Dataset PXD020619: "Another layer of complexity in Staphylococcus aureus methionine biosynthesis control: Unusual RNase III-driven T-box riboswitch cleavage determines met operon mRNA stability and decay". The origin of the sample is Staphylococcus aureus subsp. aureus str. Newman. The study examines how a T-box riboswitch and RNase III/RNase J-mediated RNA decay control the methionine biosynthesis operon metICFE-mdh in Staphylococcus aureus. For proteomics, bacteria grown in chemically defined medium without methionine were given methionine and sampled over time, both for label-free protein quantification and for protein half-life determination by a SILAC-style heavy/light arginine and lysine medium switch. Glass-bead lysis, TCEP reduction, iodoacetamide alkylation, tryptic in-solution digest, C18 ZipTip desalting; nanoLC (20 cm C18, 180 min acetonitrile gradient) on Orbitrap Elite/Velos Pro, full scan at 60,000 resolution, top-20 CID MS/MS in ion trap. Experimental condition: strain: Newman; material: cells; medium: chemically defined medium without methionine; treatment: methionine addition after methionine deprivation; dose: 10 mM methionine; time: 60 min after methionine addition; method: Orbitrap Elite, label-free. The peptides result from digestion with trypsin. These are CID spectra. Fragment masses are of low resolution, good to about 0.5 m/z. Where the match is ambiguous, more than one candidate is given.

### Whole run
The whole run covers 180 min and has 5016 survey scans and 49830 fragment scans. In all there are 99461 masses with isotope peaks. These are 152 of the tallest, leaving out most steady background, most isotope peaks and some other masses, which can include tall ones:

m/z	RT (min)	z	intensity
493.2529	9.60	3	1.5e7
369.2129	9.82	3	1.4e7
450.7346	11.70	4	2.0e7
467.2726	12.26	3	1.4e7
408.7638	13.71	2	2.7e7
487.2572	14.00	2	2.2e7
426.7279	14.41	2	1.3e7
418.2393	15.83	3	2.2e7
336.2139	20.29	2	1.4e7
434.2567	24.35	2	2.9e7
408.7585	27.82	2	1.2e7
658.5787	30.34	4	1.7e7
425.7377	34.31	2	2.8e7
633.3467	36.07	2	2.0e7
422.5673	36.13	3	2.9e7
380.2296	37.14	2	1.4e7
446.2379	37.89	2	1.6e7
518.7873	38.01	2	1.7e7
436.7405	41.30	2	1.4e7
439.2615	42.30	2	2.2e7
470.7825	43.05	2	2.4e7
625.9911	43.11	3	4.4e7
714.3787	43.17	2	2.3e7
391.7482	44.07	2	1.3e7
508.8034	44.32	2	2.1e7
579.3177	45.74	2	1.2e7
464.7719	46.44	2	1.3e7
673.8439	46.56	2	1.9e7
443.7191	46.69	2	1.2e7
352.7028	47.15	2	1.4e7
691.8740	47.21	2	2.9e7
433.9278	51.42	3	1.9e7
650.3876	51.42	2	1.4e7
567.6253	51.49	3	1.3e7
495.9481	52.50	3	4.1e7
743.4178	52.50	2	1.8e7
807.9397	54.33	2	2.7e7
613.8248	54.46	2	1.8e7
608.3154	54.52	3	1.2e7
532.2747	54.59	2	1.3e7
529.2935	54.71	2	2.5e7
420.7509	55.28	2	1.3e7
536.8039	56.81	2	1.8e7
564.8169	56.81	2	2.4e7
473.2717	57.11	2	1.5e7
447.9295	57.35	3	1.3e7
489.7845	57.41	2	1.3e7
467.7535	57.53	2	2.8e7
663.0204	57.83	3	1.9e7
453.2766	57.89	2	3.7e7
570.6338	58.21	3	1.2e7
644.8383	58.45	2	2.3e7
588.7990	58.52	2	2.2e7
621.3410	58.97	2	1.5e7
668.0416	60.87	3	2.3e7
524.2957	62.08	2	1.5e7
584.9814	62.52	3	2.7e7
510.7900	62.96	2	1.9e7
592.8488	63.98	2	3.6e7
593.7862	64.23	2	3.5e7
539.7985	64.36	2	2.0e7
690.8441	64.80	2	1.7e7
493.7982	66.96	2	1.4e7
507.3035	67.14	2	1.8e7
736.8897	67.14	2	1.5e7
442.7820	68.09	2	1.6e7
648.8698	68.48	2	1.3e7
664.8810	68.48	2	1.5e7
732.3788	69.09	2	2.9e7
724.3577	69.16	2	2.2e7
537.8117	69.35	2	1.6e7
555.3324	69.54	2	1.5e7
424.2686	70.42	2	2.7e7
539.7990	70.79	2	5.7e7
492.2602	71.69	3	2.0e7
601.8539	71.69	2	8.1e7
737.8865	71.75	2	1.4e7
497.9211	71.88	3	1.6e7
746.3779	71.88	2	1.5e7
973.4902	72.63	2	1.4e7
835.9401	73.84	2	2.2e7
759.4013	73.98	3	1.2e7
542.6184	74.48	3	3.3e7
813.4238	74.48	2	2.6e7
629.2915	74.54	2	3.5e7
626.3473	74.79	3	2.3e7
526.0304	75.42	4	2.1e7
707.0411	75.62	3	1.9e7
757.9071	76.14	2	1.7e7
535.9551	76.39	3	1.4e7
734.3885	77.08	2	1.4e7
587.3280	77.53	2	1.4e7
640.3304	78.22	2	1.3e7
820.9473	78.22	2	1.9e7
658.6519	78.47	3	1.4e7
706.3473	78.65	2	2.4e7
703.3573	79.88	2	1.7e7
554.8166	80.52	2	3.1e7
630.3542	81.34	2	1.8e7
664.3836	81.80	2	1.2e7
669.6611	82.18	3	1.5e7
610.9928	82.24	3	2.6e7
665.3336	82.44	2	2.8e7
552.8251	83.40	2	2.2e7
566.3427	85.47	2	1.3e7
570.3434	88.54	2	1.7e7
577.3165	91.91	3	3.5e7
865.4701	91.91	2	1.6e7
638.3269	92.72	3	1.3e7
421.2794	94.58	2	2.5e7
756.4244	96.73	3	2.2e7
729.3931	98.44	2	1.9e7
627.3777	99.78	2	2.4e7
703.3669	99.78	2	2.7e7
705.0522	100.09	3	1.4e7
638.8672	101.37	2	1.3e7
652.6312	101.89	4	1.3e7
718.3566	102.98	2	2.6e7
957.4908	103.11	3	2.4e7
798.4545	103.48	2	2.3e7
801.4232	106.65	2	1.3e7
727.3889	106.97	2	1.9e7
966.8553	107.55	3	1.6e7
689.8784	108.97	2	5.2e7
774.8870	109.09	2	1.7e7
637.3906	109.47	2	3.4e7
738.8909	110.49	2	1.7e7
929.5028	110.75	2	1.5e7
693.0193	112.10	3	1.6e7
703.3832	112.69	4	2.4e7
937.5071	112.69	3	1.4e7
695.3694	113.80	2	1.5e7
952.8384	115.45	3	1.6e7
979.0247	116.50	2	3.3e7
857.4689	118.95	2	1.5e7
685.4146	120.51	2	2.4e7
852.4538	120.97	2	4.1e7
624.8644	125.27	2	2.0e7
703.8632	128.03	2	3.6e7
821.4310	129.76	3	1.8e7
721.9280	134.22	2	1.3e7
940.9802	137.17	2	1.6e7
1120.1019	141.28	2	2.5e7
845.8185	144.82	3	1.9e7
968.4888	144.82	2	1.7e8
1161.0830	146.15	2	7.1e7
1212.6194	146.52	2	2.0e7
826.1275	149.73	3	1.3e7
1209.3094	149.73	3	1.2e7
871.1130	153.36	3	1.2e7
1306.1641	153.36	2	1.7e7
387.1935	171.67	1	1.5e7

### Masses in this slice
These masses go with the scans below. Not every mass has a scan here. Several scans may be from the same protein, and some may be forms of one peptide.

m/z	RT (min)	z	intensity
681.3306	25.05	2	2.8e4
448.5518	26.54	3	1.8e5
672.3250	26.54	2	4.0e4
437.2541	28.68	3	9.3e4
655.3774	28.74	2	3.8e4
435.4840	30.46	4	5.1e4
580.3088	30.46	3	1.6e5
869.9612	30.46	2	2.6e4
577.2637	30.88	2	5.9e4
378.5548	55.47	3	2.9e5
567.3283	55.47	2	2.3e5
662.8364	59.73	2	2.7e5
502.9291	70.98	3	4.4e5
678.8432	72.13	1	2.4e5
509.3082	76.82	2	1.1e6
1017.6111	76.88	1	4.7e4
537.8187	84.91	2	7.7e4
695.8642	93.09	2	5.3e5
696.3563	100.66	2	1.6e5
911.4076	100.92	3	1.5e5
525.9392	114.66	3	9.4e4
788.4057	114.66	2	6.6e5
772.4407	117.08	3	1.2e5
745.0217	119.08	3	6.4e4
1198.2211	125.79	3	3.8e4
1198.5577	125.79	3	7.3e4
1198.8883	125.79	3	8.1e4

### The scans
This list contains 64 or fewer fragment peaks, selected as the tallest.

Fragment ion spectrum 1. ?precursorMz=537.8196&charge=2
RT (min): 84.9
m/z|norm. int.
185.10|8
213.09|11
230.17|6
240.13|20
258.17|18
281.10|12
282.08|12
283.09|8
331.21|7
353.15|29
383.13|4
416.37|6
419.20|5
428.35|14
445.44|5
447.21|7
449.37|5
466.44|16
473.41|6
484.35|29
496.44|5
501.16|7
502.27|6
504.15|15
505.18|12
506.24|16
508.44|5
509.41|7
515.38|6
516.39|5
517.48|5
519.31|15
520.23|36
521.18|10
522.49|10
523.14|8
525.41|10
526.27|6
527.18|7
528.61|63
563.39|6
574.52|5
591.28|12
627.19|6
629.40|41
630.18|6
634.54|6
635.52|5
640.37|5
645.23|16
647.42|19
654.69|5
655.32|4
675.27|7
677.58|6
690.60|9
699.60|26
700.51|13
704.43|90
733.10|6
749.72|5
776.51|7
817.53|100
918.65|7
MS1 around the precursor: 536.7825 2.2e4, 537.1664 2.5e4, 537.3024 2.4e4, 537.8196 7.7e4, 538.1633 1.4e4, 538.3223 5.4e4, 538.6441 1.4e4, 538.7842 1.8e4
Peak annotations:
484.35	y4
647.42	y5 +Y
704.43	y6 +G
817.53	y7 +L
918.65	y8 +T
258.17	b2 +(cam)-VT
428.35	b4 +LG
591.28	b5 +Y
240.13	b2-H2O
353.15	b3-H2O
230.17	a2
563.39	a5
528.61	p-H2O^2
Matches:
  (cam)-VTLGYPLVR	0.85
Source protein: Orotate phosphoribosyltransferase (pyrE, P65916)

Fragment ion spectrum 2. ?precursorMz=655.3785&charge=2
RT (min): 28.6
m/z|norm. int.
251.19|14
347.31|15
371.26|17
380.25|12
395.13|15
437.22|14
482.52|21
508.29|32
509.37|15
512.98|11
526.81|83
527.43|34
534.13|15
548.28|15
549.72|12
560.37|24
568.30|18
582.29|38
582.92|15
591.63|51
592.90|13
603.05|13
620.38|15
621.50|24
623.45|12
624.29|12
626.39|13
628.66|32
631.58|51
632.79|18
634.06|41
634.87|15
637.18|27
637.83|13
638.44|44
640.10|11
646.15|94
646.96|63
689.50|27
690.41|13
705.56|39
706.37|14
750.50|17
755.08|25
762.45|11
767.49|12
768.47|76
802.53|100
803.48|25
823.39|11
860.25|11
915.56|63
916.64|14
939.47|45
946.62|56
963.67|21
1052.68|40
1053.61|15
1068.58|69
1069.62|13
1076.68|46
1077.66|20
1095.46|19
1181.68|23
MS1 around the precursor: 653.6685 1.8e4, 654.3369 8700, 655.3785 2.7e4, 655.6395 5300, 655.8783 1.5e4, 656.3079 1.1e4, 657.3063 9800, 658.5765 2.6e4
Peak annotations:
347.31	y3 +ISK
560.37	y5 +NV
689.50	y6 +E
802.53	y7 +I
915.56	y8 +I
1052.68	y9 +H
526.81	y9^2
1181.68	y10 +E
591.63	y10^2
395.13	b3 +KEH
508.29	b4 +I
621.50	b5 +I
750.50	b6 +E
963.67	b8 +NV
482.52	b8^2
1076.68	b9 +I
646.15	p-H2O^2
690.41	y6+i
803.48	y7+i
916.64	y8+i
1053.61	y9+i
1077.66	b9+i
Matches:
  KEHIIENVISK	0.99
Source protein: Uncharacterized protein (NWMN_0717, A0A0H3KF48)

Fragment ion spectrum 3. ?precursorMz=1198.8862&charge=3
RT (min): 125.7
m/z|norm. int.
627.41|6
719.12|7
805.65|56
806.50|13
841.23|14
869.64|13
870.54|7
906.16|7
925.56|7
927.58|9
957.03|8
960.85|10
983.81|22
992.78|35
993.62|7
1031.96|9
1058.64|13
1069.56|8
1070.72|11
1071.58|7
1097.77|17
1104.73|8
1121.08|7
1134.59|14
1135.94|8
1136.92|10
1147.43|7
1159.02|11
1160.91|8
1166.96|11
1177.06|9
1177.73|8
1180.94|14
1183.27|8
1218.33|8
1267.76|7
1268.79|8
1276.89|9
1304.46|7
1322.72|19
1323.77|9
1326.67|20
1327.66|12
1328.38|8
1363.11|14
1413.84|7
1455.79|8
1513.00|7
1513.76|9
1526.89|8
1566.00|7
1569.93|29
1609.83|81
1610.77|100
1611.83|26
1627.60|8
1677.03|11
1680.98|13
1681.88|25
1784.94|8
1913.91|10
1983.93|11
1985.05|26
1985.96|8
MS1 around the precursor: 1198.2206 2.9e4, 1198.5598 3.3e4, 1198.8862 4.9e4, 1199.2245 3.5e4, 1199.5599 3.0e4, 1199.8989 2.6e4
Peak annotations:
869.64	y7
1097.77	y9 +EV
1326.67	y11 +ND
1455.79	y12 +E
1609.83	y14 +PG
805.65	y14^2
1680.98	y15 +A
841.23	y15^2
1160.91	y33^3
1058.64	b11
1322.72	b13 +TY
1526.89	b15 +GM(ox)
957.03	b19^2
1983.93	b20 +A
992.78	b20^2
1069.56	b22^2 +PG
927.58	b10-H2O
1031.96	b21-H2O^2
1323.77	b13+i
1327.66	y11+i
1610.77	y14+i
Matches:
  IKVN(deam)GGGC(cam)TGLTYGM(ox)GAEEAPGENDEVLEYFGLK selected as M+2	0.90
Source protein: Iron binding protein from the HesB_IscA_SufA family (sufA, A0A390C0L7)

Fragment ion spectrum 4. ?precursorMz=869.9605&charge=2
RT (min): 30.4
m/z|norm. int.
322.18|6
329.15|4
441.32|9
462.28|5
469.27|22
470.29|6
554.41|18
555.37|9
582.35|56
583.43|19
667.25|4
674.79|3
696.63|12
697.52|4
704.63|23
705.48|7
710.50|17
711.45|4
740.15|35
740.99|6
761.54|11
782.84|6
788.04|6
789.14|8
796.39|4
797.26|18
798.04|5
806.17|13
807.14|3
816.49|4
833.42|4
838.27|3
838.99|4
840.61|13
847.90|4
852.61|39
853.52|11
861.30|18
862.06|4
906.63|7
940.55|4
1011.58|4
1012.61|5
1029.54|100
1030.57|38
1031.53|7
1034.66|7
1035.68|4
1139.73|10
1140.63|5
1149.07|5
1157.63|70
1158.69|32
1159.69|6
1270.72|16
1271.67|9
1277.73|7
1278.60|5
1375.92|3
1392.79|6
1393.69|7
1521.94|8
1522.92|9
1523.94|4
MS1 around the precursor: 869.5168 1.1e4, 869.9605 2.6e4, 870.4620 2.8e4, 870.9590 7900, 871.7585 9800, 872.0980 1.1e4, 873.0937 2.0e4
Peak annotations:
462.28	y4
833.42	y7 +QNE
1029.54	y9 +PV
1157.63	y10 +K
1270.72	y11 +I
704.63	y12^2 +H
740.15	y13^2 +A
796.39	y14^2 +I
469.27	b4
582.35	b5 +I
710.50	b6 +K
906.63	b8 +PV
1034.66	b9 +Q
1277.73	b11 +NE
1392.79	b12 +D
1521.94	b13 +E
761.54	b13^2
329.15	y3-H2O
1011.58	y9-H2O
441.32	a4
554.41	a5
861.30	p-H2O^2
470.29	b4+i
583.43	b5+i
711.45	b6+i
1030.57	y9+i
1035.68	b9+i
1158.69	y10+i
1271.67	y11+i
1278.60	b11+i
1522.92	b13+i
Matches:
  FIAHIKPVQNEDEAK	0.99
Source protein: Uncharacterized protein (NWMN_0717, A0A0H3KF48)

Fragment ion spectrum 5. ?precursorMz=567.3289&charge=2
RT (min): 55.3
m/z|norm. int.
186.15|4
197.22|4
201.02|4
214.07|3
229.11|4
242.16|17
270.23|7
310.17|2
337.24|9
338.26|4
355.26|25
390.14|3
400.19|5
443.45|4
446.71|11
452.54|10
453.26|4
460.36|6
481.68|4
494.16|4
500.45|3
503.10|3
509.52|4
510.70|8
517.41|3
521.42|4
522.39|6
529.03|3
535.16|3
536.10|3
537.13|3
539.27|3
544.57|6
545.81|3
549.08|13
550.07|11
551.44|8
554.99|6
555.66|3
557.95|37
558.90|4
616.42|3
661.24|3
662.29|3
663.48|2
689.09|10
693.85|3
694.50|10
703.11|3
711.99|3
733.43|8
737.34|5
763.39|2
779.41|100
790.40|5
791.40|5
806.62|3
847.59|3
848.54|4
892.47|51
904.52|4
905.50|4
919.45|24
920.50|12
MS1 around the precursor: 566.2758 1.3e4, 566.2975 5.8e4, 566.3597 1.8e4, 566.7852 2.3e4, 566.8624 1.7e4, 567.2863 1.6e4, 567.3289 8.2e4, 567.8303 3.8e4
Peak annotations:
779.41	y6
892.47	y7 +L
446.71	y7^2
510.70	y8^2 +K
242.16	b2 +LK
355.26	b3 +L
337.24	b3-H2O
557.95	p-H2O^2
Matches:
  LKLPMNYVR	0.99
Source protein: Orotate phosphoribosyltransferase (pyrE, P65916)

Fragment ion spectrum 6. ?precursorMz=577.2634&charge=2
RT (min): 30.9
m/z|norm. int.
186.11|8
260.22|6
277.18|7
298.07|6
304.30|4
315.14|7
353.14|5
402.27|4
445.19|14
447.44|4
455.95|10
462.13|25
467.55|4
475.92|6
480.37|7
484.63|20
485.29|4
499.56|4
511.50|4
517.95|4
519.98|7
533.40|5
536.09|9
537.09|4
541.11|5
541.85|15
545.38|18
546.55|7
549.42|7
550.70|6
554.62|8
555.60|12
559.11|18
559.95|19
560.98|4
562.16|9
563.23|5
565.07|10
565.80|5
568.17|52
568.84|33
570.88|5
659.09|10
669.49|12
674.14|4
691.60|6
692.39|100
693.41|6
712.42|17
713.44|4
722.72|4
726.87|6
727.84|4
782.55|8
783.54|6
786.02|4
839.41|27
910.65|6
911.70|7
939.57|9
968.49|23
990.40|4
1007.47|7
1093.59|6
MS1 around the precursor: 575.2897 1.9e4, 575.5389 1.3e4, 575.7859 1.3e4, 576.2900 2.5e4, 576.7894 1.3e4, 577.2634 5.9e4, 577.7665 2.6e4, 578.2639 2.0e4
Peak annotations:
260.22	y2 +LK
480.37	y4 +GY
692.39	y6 +PD
839.41	y7 +M(ox)
968.49	y8 +E
484.63	y8^2
541.85	y9^2 +N
186.11	b2 +AN
315.14	b3 +E
462.13	b4 +M(ox)
559.11	b5 +P
674.14	b6 +D
1007.47	b9 +GYL
298.07	b3-NH3
445.19	b4-NH3
990.40	b9-NH3
568.17	p-H2O^2
693.41	y6+i
Matches:
  ANEM(ox)PDGYLK	0.99
Source protein: Iron binding protein from the HesB_IscA_SufA family (sufA, A0A390C0L7)

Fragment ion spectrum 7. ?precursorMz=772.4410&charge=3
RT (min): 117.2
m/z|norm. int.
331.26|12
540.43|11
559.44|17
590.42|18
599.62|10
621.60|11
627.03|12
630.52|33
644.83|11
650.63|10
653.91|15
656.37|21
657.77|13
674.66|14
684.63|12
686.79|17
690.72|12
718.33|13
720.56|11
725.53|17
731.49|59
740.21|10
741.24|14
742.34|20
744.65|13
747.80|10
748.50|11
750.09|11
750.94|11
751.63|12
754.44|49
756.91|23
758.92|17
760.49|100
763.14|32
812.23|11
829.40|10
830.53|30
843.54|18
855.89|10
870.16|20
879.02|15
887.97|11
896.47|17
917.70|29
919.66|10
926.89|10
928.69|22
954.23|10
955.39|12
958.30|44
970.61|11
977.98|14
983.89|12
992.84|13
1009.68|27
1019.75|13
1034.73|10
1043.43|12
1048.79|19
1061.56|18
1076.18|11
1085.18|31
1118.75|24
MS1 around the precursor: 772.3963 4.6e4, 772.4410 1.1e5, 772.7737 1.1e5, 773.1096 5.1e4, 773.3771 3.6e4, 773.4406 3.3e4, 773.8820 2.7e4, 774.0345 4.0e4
Peak annotations:
331.26	y3 +ALK
559.44	y5 +VE
630.52	y6 +A
731.49	y7 +T
830.53	y8 +V
917.70	y9 +S
1061.56	y11 +GS
1118.75	y12 +G
653.91	y14^2 +ST
896.47	b8
1009.68	b9 +I
599.62	b11^2 +ST
656.37	b13^2 +GG
843.54	b17^2
879.02	b18^2 +A
928.69	b19^2 +V
1085.18	b22^2 +EAL
Matches:
  KVVVIEDLISTGGSSVTAVEALK	0.99
Source protein: Orotate phosphoribosyltransferase (pyrE, P65916)

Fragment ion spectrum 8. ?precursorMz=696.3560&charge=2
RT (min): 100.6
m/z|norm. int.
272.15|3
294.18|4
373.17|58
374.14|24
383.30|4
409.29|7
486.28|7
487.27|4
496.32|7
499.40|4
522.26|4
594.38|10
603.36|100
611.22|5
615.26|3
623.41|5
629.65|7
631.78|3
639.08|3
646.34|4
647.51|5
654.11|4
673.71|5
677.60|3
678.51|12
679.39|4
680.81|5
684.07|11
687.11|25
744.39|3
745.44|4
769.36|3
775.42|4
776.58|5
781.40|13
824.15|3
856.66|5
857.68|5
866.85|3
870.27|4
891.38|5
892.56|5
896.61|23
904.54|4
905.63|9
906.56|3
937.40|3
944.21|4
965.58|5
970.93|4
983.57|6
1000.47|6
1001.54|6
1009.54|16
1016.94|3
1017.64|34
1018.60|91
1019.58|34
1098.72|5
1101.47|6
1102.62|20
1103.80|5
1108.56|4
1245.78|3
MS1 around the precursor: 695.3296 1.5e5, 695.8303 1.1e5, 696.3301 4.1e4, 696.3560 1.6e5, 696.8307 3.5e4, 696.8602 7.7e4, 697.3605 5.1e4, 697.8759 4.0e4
Peak annotations:
294.18	y2 +FK
409.29	y3 +D
522.26	y4 +I
623.41	y5 +T
781.40	y7 +GT
896.61	y8 +N(deam)
1009.54	y9 +L
1108.56	y10 +V
603.36	y11^2 +P
383.30	b4
496.32	b5 +L
769.36	b8 +N(deam)GT
983.57	b10 +TI
1098.72	b11 +D
1245.78	b12 +F
965.58	b10-H2O
594.38	b6-NH3 or y11-H2O^2
687.11	p-H2O^2
Matches:
  DAPVLN(deam)GTTIDFK	0.99
Source protein: Iron binding protein from the HesB_IscA_SufA family (sufA, A0A390C0L7)

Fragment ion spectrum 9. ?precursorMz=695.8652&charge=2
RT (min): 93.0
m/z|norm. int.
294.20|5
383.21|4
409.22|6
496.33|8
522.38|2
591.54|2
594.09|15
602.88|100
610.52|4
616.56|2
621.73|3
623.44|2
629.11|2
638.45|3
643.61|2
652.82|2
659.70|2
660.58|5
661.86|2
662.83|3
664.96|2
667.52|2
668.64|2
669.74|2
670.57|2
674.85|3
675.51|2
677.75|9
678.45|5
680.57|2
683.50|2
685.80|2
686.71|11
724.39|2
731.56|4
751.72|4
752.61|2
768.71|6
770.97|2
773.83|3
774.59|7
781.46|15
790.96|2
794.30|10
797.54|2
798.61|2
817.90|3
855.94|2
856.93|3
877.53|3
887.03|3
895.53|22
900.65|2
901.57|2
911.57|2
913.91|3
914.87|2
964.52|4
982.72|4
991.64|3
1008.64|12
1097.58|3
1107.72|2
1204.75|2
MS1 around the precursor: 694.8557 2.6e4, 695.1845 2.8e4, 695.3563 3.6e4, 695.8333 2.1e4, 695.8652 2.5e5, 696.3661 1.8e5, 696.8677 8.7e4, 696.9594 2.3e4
Against scan 8, the neutral mass is about 0.98 Da lighter. Shared peaks include scan 8's b4, b5, y2, y3, y4, y5, y7 and y11^2.
Peak annotations:
294.20	y2 +FK
409.22	y3 +D
522.38	y4 +I
623.44	y5 +T
724.39	y6 +T
781.46	y7 +G
895.53	y8 +N
1008.64	y9 +L
1107.72	y10 +V
1204.75	y11 +P
602.88	y11^2
638.45	y12^2 +A
383.21	b4
496.33	b5 +L
610.52	b6 +N
667.52	b7 +G
982.72	b10 +TTI
1097.58	b11 +D
877.53	y8-H2O
991.64	y9-NH3
594.09	y11-H2O^2
964.52	b10-H2O
686.71	p-H2O^2
Matches:
  DAPVLNGTTIDFK	0.99
Source protein: Iron binding protein from the HesB_IscA_SufA family (sufA, A0A390C0L7)

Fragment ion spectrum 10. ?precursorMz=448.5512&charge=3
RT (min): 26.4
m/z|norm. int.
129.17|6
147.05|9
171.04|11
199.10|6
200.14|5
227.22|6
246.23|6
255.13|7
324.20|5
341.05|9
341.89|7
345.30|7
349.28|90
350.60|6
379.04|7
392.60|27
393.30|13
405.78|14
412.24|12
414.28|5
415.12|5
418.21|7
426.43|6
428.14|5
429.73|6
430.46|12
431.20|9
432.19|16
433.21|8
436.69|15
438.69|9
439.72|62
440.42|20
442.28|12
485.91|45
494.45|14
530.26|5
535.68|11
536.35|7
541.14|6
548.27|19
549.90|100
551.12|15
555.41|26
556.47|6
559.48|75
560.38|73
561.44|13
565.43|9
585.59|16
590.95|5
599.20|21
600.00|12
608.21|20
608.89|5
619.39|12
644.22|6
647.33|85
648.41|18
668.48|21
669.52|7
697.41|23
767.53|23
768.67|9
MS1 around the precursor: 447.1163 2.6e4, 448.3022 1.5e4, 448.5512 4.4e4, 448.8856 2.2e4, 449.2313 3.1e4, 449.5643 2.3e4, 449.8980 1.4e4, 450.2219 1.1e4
Peak annotations:
147.05	y1 +K
246.23	y2 +V
560.38	y5 +DAQ
697.41	y6 +H
349.28	y6^2
548.27	b5
647.33	b6 +V
324.20	b6^2
392.60	b7^2 +H
485.91	b9^2 +DA
549.90	b10^2 +Q
129.17	y1-H2O
530.26	b5-H2O
599.20	b11^2 or y11^2
561.44	y5+i
648.41	b6+i
Matches:
  M(ox)PFSS(-h2o)VHDAQVK	0.20
  M(ox)PFS(-h2o)SVHDAQVK	0.20
Source protein: Uncharacterized protein (NWMN_2376, A0A0H3KIR9), if the peptide is right

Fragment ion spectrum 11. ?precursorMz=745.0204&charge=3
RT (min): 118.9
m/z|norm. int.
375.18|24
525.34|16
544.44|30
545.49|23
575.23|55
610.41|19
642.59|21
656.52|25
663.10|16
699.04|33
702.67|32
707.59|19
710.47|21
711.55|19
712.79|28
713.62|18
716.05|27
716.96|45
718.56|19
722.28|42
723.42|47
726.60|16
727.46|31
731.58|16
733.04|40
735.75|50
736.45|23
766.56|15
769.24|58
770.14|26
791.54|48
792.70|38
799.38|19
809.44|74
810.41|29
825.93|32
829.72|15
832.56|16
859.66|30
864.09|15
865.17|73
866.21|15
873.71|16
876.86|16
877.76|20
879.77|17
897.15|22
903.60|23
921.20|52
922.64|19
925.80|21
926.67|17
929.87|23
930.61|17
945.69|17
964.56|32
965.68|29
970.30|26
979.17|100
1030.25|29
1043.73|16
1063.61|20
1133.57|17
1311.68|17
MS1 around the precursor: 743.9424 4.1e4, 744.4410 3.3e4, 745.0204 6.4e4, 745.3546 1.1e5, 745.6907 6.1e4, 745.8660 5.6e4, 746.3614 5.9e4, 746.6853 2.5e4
Peak annotations:
375.18	y3 +AER
575.23	y5 +SL
722.28	y6 +M(ox)
809.44	y7 +S
922.64	y8 +L
791.54	y13^2
865.17	y14^2 +F
979.17	y16^2 +DL
1043.73	y17^2 +E
1311.68	b10
656.52	b10^2
712.79	b11^2 +L
829.72	b13^2 +SM(ox)
873.71	b14^2 +S
929.87	b15^2 +L
1030.25	b17^2 +AE
921.20	y15^2 or b15-H2O^2
810.41	y7+i
Matches:
  FEDLFSKEEWLSM(ox)SLAER	0.99
Source protein: Uncharacterized protein (NWMN_2376, A0A0H3KIR9)

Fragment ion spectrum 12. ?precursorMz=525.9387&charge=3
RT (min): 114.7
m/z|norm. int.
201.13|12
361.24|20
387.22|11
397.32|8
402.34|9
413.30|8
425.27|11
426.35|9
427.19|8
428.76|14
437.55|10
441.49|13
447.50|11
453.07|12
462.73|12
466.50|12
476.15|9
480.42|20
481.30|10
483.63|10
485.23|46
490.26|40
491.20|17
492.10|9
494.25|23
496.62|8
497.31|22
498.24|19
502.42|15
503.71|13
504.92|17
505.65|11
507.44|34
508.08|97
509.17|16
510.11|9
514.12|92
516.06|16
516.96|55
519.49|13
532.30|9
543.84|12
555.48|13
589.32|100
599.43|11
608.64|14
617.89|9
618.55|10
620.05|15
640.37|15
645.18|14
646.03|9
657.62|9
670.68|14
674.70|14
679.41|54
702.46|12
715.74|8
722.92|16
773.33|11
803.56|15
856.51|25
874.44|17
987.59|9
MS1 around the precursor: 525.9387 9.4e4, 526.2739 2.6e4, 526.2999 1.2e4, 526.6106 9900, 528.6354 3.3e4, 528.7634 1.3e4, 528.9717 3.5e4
Peak annotations:
361.24	y2 +WR
490.26	y3 +E
589.32	y4 +V
702.46	y5 +L
402.34	y6^2 +T
466.50	y7^2 +Q
201.13	b2 +IS
532.30	b5 +SED
773.33	b7 +IQ
387.22	b7^2
874.44	b8 +T
987.59	b9 +L
494.25	b9^2
543.84	b10^2 +V
679.41	y11-H2O^2
428.76	b8-H2O^2
485.23	b9-H2O^2
599.43	b11-H2O^2
645.18	y10^2 or b6
491.20	y3+i
Matches:
  ISSEDIQTLVEWR	0.99
Source protein: Orotate phosphoribosyltransferase (pyrE, P65916)

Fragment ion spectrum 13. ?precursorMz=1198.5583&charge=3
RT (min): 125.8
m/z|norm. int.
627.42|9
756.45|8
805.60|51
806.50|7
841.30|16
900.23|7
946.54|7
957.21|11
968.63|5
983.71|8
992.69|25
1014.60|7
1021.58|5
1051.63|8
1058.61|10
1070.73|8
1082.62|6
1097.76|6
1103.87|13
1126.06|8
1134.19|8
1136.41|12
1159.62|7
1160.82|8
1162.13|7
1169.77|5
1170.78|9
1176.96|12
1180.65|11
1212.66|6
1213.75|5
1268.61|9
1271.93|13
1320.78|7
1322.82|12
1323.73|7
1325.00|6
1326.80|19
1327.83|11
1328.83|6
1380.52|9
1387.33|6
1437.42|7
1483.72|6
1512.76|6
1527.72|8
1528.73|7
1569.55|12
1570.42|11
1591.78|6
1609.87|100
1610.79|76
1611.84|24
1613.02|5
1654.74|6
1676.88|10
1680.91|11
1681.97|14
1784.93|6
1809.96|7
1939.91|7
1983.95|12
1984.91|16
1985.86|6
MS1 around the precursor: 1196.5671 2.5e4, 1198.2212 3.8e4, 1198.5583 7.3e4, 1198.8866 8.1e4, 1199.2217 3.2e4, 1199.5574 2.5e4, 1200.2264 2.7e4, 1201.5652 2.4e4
Peak annotations:
756.45	y6
968.63	y8 +VL
1097.76	y9 +E
1212.66	y10 +D
1326.80	y11 +N
1512.76	y13 +GE
1609.87	y14 +P
805.60	y14^2
1680.91	y15 +A
841.30	y15^2
1809.96	y16 +E
1136.41	y21^2
1569.55	y30^2
1160.82	y33^3 +KVN(deam)
1058.61	b11
1159.62	b12 +T
1322.82	b13 +Y
1654.74	b17
957.21	b19^2 +EE
1983.95	b20 +A
992.69	b20^2
1134.19	b23^2 +PGE
1591.78	y14-H2O
983.71	b20-H2O^2
627.42	y5 or b7
1213.75	y10+i
1323.73	b13+i
1327.83	y11+i
1610.79	y14+i
1681.97	y15+i
1984.91	b20+i
Matches:
  IKVN(deam)GGGC(cam)TGLTYGM(ox)GAEEAPGENDEVLEYFGLK selected as M+1	0.90
Source protein: Iron binding protein from the HesB_IscA_SufA family (sufA, A0A390C0L7)

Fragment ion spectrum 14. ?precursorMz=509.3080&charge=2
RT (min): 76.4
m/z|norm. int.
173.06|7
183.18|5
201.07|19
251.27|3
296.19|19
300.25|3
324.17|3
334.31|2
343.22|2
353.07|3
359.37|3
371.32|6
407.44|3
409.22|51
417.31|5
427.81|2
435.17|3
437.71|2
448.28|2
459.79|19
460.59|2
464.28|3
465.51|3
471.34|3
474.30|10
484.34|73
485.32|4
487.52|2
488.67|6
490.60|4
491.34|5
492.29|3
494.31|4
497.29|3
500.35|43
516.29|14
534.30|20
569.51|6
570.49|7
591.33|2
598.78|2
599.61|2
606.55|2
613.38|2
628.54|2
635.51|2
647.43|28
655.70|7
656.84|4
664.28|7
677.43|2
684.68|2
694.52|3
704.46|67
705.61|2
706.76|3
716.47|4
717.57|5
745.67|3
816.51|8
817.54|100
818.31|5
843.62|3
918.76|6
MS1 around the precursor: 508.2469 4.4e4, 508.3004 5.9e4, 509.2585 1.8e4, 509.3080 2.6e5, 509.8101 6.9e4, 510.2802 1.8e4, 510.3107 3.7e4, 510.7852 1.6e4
Against scan 1, the neutral mass is about 57.02 Da lighter. The peaks in common include that scan's y4, y5, y6 and y7. Moved by the same mass: that scan's b2 to 201.07, b4 to 371.32, b5 to 534.30.
Peak annotations:
484.34	y4
647.43	y5 +Y
704.46	y6 +G
817.54	y7 +L
409.22	y7^2
459.79	y8^2 +T
201.07	b2 +VT
371.32	b4 +LG
534.30	b5 +Y
843.62	b8 +PLV
183.18	b2-H2O
296.19	b3-H2O
516.29	b5-H2O
613.38	b6-H2O
716.47	a7
500.35	p-H2O^2
485.32	y4+i
705.61	y6+i
Matches:
  VTLGYPLVR	0.99
Source protein: Orotate phosphoribosyltransferase (pyrE, P65916)

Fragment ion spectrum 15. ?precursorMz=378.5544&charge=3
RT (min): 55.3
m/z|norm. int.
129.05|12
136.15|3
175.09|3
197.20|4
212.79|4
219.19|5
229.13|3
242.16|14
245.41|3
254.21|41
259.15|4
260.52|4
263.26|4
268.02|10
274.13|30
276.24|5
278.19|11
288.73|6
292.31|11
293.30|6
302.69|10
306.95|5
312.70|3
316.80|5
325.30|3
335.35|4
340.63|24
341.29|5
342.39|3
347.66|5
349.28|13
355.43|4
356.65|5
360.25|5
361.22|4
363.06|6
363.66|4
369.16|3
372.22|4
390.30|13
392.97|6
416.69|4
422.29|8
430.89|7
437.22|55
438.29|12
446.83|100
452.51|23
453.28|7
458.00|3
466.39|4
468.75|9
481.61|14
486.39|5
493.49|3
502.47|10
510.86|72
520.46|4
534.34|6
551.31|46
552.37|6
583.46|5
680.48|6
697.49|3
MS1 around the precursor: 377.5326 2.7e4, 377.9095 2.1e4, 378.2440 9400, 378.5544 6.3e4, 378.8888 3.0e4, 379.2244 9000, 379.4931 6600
The same neutral mass as scan 5, in a different charge state and at about the same time. Recurring here: that scan's b2, y7^2 and y8^2.
Peak annotations:
175.09	y1 +R
274.13	y2 +V
437.22	y3 +Y
551.31	y4 +N
390.30	y6^2 +PM
446.83	y7^2 +L
510.86	y8^2 +K
242.16	b2 +LK
292.31	b5^2 +LPM
349.28	b6^2 +N
438.29	y3+i
552.37	y4+i
Matches:
  LKLPMNYVR	0.99
Source protein: Orotate phosphoribosyltransferase (pyrE, P65916)

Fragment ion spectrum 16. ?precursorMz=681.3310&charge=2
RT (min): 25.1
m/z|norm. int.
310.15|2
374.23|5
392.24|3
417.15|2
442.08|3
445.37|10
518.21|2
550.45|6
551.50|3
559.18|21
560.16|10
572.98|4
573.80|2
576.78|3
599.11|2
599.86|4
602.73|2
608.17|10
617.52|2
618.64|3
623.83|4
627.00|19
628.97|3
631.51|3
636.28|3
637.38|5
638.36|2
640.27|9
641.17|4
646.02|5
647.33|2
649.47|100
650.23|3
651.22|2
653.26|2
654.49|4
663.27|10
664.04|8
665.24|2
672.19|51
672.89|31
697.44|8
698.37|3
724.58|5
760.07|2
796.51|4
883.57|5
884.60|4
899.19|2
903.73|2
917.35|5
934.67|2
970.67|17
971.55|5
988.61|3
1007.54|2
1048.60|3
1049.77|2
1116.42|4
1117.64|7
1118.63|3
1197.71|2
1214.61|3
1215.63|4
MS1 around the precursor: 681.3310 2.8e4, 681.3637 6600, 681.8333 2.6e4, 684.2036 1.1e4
Peak annotations:
445.37	y4
697.44	y6 +HD
796.51	y7 +V
883.57	y8 +S
970.67	y9 +S
1117.64	y10 +F
1214.61	y11 +P
608.17	y11^2
392.24	b3 +M(ox)PF
917.35	b8
988.61	b9 +A
1116.42	b10 +Q
1215.63	b11 +V
647.33	b6-H2O
637.38	a6
559.18	y10^2 or b10^2
672.19	p-H2O^2
698.37	y6+i
971.55	y9+i
1118.63	y10+i
Matches:
  M(ox)PFSSVHDAQVK	0.99
Source protein: Uncharacterized protein (NWMN_2376, A0A0H3KIR9)

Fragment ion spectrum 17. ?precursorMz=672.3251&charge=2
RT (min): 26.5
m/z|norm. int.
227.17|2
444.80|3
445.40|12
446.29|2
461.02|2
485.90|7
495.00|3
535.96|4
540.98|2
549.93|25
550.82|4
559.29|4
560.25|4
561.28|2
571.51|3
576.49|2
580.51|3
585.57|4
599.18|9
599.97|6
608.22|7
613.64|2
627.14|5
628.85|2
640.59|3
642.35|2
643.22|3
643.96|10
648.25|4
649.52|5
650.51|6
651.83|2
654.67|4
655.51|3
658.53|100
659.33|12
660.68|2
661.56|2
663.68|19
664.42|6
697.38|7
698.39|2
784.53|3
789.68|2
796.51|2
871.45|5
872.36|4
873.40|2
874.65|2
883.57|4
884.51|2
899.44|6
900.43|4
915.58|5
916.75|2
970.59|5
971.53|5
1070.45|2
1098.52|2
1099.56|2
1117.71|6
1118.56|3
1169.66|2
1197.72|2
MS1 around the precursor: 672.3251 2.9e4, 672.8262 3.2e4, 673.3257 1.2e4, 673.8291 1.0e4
Peak annotations: no ion series assigned
Matches: not identified

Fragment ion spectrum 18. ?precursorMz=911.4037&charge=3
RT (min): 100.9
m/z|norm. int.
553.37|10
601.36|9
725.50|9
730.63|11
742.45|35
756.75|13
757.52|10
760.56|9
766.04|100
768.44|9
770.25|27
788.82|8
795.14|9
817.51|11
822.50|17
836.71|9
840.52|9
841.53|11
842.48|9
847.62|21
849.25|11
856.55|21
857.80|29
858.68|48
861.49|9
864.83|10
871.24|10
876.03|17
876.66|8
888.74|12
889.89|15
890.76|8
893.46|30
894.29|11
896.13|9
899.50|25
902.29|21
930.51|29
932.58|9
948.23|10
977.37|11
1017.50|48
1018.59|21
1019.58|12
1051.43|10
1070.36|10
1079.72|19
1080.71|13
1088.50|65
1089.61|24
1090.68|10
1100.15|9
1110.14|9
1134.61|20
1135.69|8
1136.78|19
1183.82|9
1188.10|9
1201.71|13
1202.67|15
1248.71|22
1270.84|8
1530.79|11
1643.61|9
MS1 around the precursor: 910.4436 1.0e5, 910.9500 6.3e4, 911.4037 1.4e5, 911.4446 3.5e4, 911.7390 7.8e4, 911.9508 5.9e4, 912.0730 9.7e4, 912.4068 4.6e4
Peak annotations:
553.37	y5
930.51	y8 +C(cam)GC(cam)
1017.50	y9 +S
1088.50	y10 +A
1201.71	y11 +I
601.36	y11^2
742.45	y14^2 +PNA
1079.72	y20^2
1136.78	y22^2 +GG
1134.61	b11
1248.71	b12 +N
730.63	b14^2 +PN
1530.79	b15 +A
766.04	b15^2
822.50	b16^2 +I
849.25	b17-H2O^2
1018.59	y9+i
1089.61	y10+i
1135.69	b11+i
Matches:
  QSLMGGGFQIDNPNAIASC(cam)GC(cam)GSSFR selected as M+1	0.85
Source protein: Iron binding protein from the HesB_IscA_SufA family (sufA, A0A390C0L7)

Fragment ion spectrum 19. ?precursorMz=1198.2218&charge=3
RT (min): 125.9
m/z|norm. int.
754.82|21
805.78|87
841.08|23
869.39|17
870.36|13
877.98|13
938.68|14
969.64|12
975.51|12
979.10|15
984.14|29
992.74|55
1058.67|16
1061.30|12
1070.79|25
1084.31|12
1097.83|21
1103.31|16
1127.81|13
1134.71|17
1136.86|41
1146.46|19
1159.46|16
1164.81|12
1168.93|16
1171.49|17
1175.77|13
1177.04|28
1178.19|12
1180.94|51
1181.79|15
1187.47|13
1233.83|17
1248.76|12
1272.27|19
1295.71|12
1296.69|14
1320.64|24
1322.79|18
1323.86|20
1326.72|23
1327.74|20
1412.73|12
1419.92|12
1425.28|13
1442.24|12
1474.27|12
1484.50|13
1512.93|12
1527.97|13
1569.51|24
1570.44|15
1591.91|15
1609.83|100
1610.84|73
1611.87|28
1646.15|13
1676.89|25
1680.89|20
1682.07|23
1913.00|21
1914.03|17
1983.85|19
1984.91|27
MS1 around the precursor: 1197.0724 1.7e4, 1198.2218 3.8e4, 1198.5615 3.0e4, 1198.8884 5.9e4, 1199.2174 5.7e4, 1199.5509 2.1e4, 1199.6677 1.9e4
Peak annotations:
869.39	y7
1097.83	y9 +EV
1326.72	y11 +ND
1609.83	y14 +PGE
805.78	y14^2
1680.89	y15 +A
841.08	y15^2
1569.51	y30^2
1058.67	b11
1159.46	b12 +T
1322.79	b13 +Y
1913.00	b19
1983.85	b20 +A
992.74	b20^2
1248.76	b25^2
1591.91	y14-H2O
1327.74	y11+i
1610.84	y14+i
1682.07	y15+i
1914.03	b19+i
1984.91	b20+i
Matches:
  IKVN(deam)GGGC(cam)TGLTYGM(ox)GAEEAPGENDEVLEYFGLK	0.70
Source protein: Iron binding protein from the HesB_IscA_SufA family (sufA, A0A390C0L7), if the peptide is right

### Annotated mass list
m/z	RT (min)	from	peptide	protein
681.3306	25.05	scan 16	M(ox)PFSSVHDAQVK	Uncharacterized protein (A0A0H3KIR9)
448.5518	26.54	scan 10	M(ox)PFSS(-h2o)VHDAQVK (only a guess)	Uncharacterized protein (A0A0H3KIR9), if the peptide is right
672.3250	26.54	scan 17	not assigned	-
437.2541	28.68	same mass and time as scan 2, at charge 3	KEHIIENVISK	Uncharacterized protein (A0A0H3KF48)
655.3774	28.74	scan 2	KEHIIENVISK	Uncharacterized protein (A0A0H3KF48)
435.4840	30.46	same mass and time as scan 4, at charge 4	FIAHIKPVQNEDEAK	Uncharacterized protein (A0A0H3KF48)
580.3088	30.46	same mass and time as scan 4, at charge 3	FIAHIKPVQNEDEAK	Uncharacterized protein (A0A0H3KF48)
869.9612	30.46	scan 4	FIAHIKPVQNEDEAK	Uncharacterized protein (A0A0H3KF48)
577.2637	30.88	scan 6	ANEM(ox)PDGYLK	sufA
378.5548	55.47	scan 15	LKLPMNYVR	pyrE
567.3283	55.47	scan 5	LKLPMNYVR	pyrE
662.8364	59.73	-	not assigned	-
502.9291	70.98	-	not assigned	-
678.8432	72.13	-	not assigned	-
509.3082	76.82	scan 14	VTLGYPLVR	pyrE
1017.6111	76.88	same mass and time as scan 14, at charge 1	VTLGYPLVR	pyrE
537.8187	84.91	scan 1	(cam)-VTLGYPLVR	pyrE
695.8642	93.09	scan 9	DAPVLNGTTIDFK	sufA
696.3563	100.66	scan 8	DAPVLN(deam)GTTIDFK	sufA
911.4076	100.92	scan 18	QSLMGGGFQIDNPNAIASC(cam)GC(cam)GSSFR selected as M+1	sufA
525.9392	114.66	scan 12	ISSEDIQTLVEWR	pyrE
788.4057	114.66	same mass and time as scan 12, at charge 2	ISSEDIQTLVEWR	pyrE
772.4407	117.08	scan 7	KVVVIEDLISTGGSSVTAVEALK	pyrE
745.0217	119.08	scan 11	FEDLFSKEEWLSM(ox)SLAER	Uncharacterized protein (A0A0H3KIR9)
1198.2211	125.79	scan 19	IKVN(deam)GGGC(cam)TGLTYGM(ox)GAEEAPGENDEVLEYFGLK (uncertain)	sufA, if the peptide is right
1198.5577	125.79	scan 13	IKVN(deam)GGGC(cam)TGLTYGM(ox)GAEEAPGENDEVLEYFGLK selected as M+1	sufA
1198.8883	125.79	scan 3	IKVN(deam)GGGC(cam)TGLTYGM(ox)GAEEAPGENDEVLEYFGLK selected as M+2	sufA

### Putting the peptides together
- Scans 1, 5, 7, 12, 14 and 15: 4 peptides of Orotate phosphoribosyltransferase (pyrE, P65916). These scans cover residues 39-47, 86-94, 115-137 and 187-199 of its 203 residues.
- Scans 2 and 4: 2 peptides of Uncharacterized protein (NWMN_0717, A0A0H3KF48). These scans cover residues 10-20 and 23-37 of its 213 residues.
- Scans 3, 6, 8, 9, 13 and 18: 4 peptides of Iron binding protein from the HesB_IscA_SufA family (sufA, A0A390C0L7). These scans cover residues 20-63 and 70-108 of its 119 residues. Scan 19 may belong here too.
- Scans 11 and 16: 2 peptides of Uncharacterized protein (NWMN_2376, A0A0H3KIR9). These scans cover residues 23-40 and 59-70 of its 93 residues. Scan 10 may belong here too.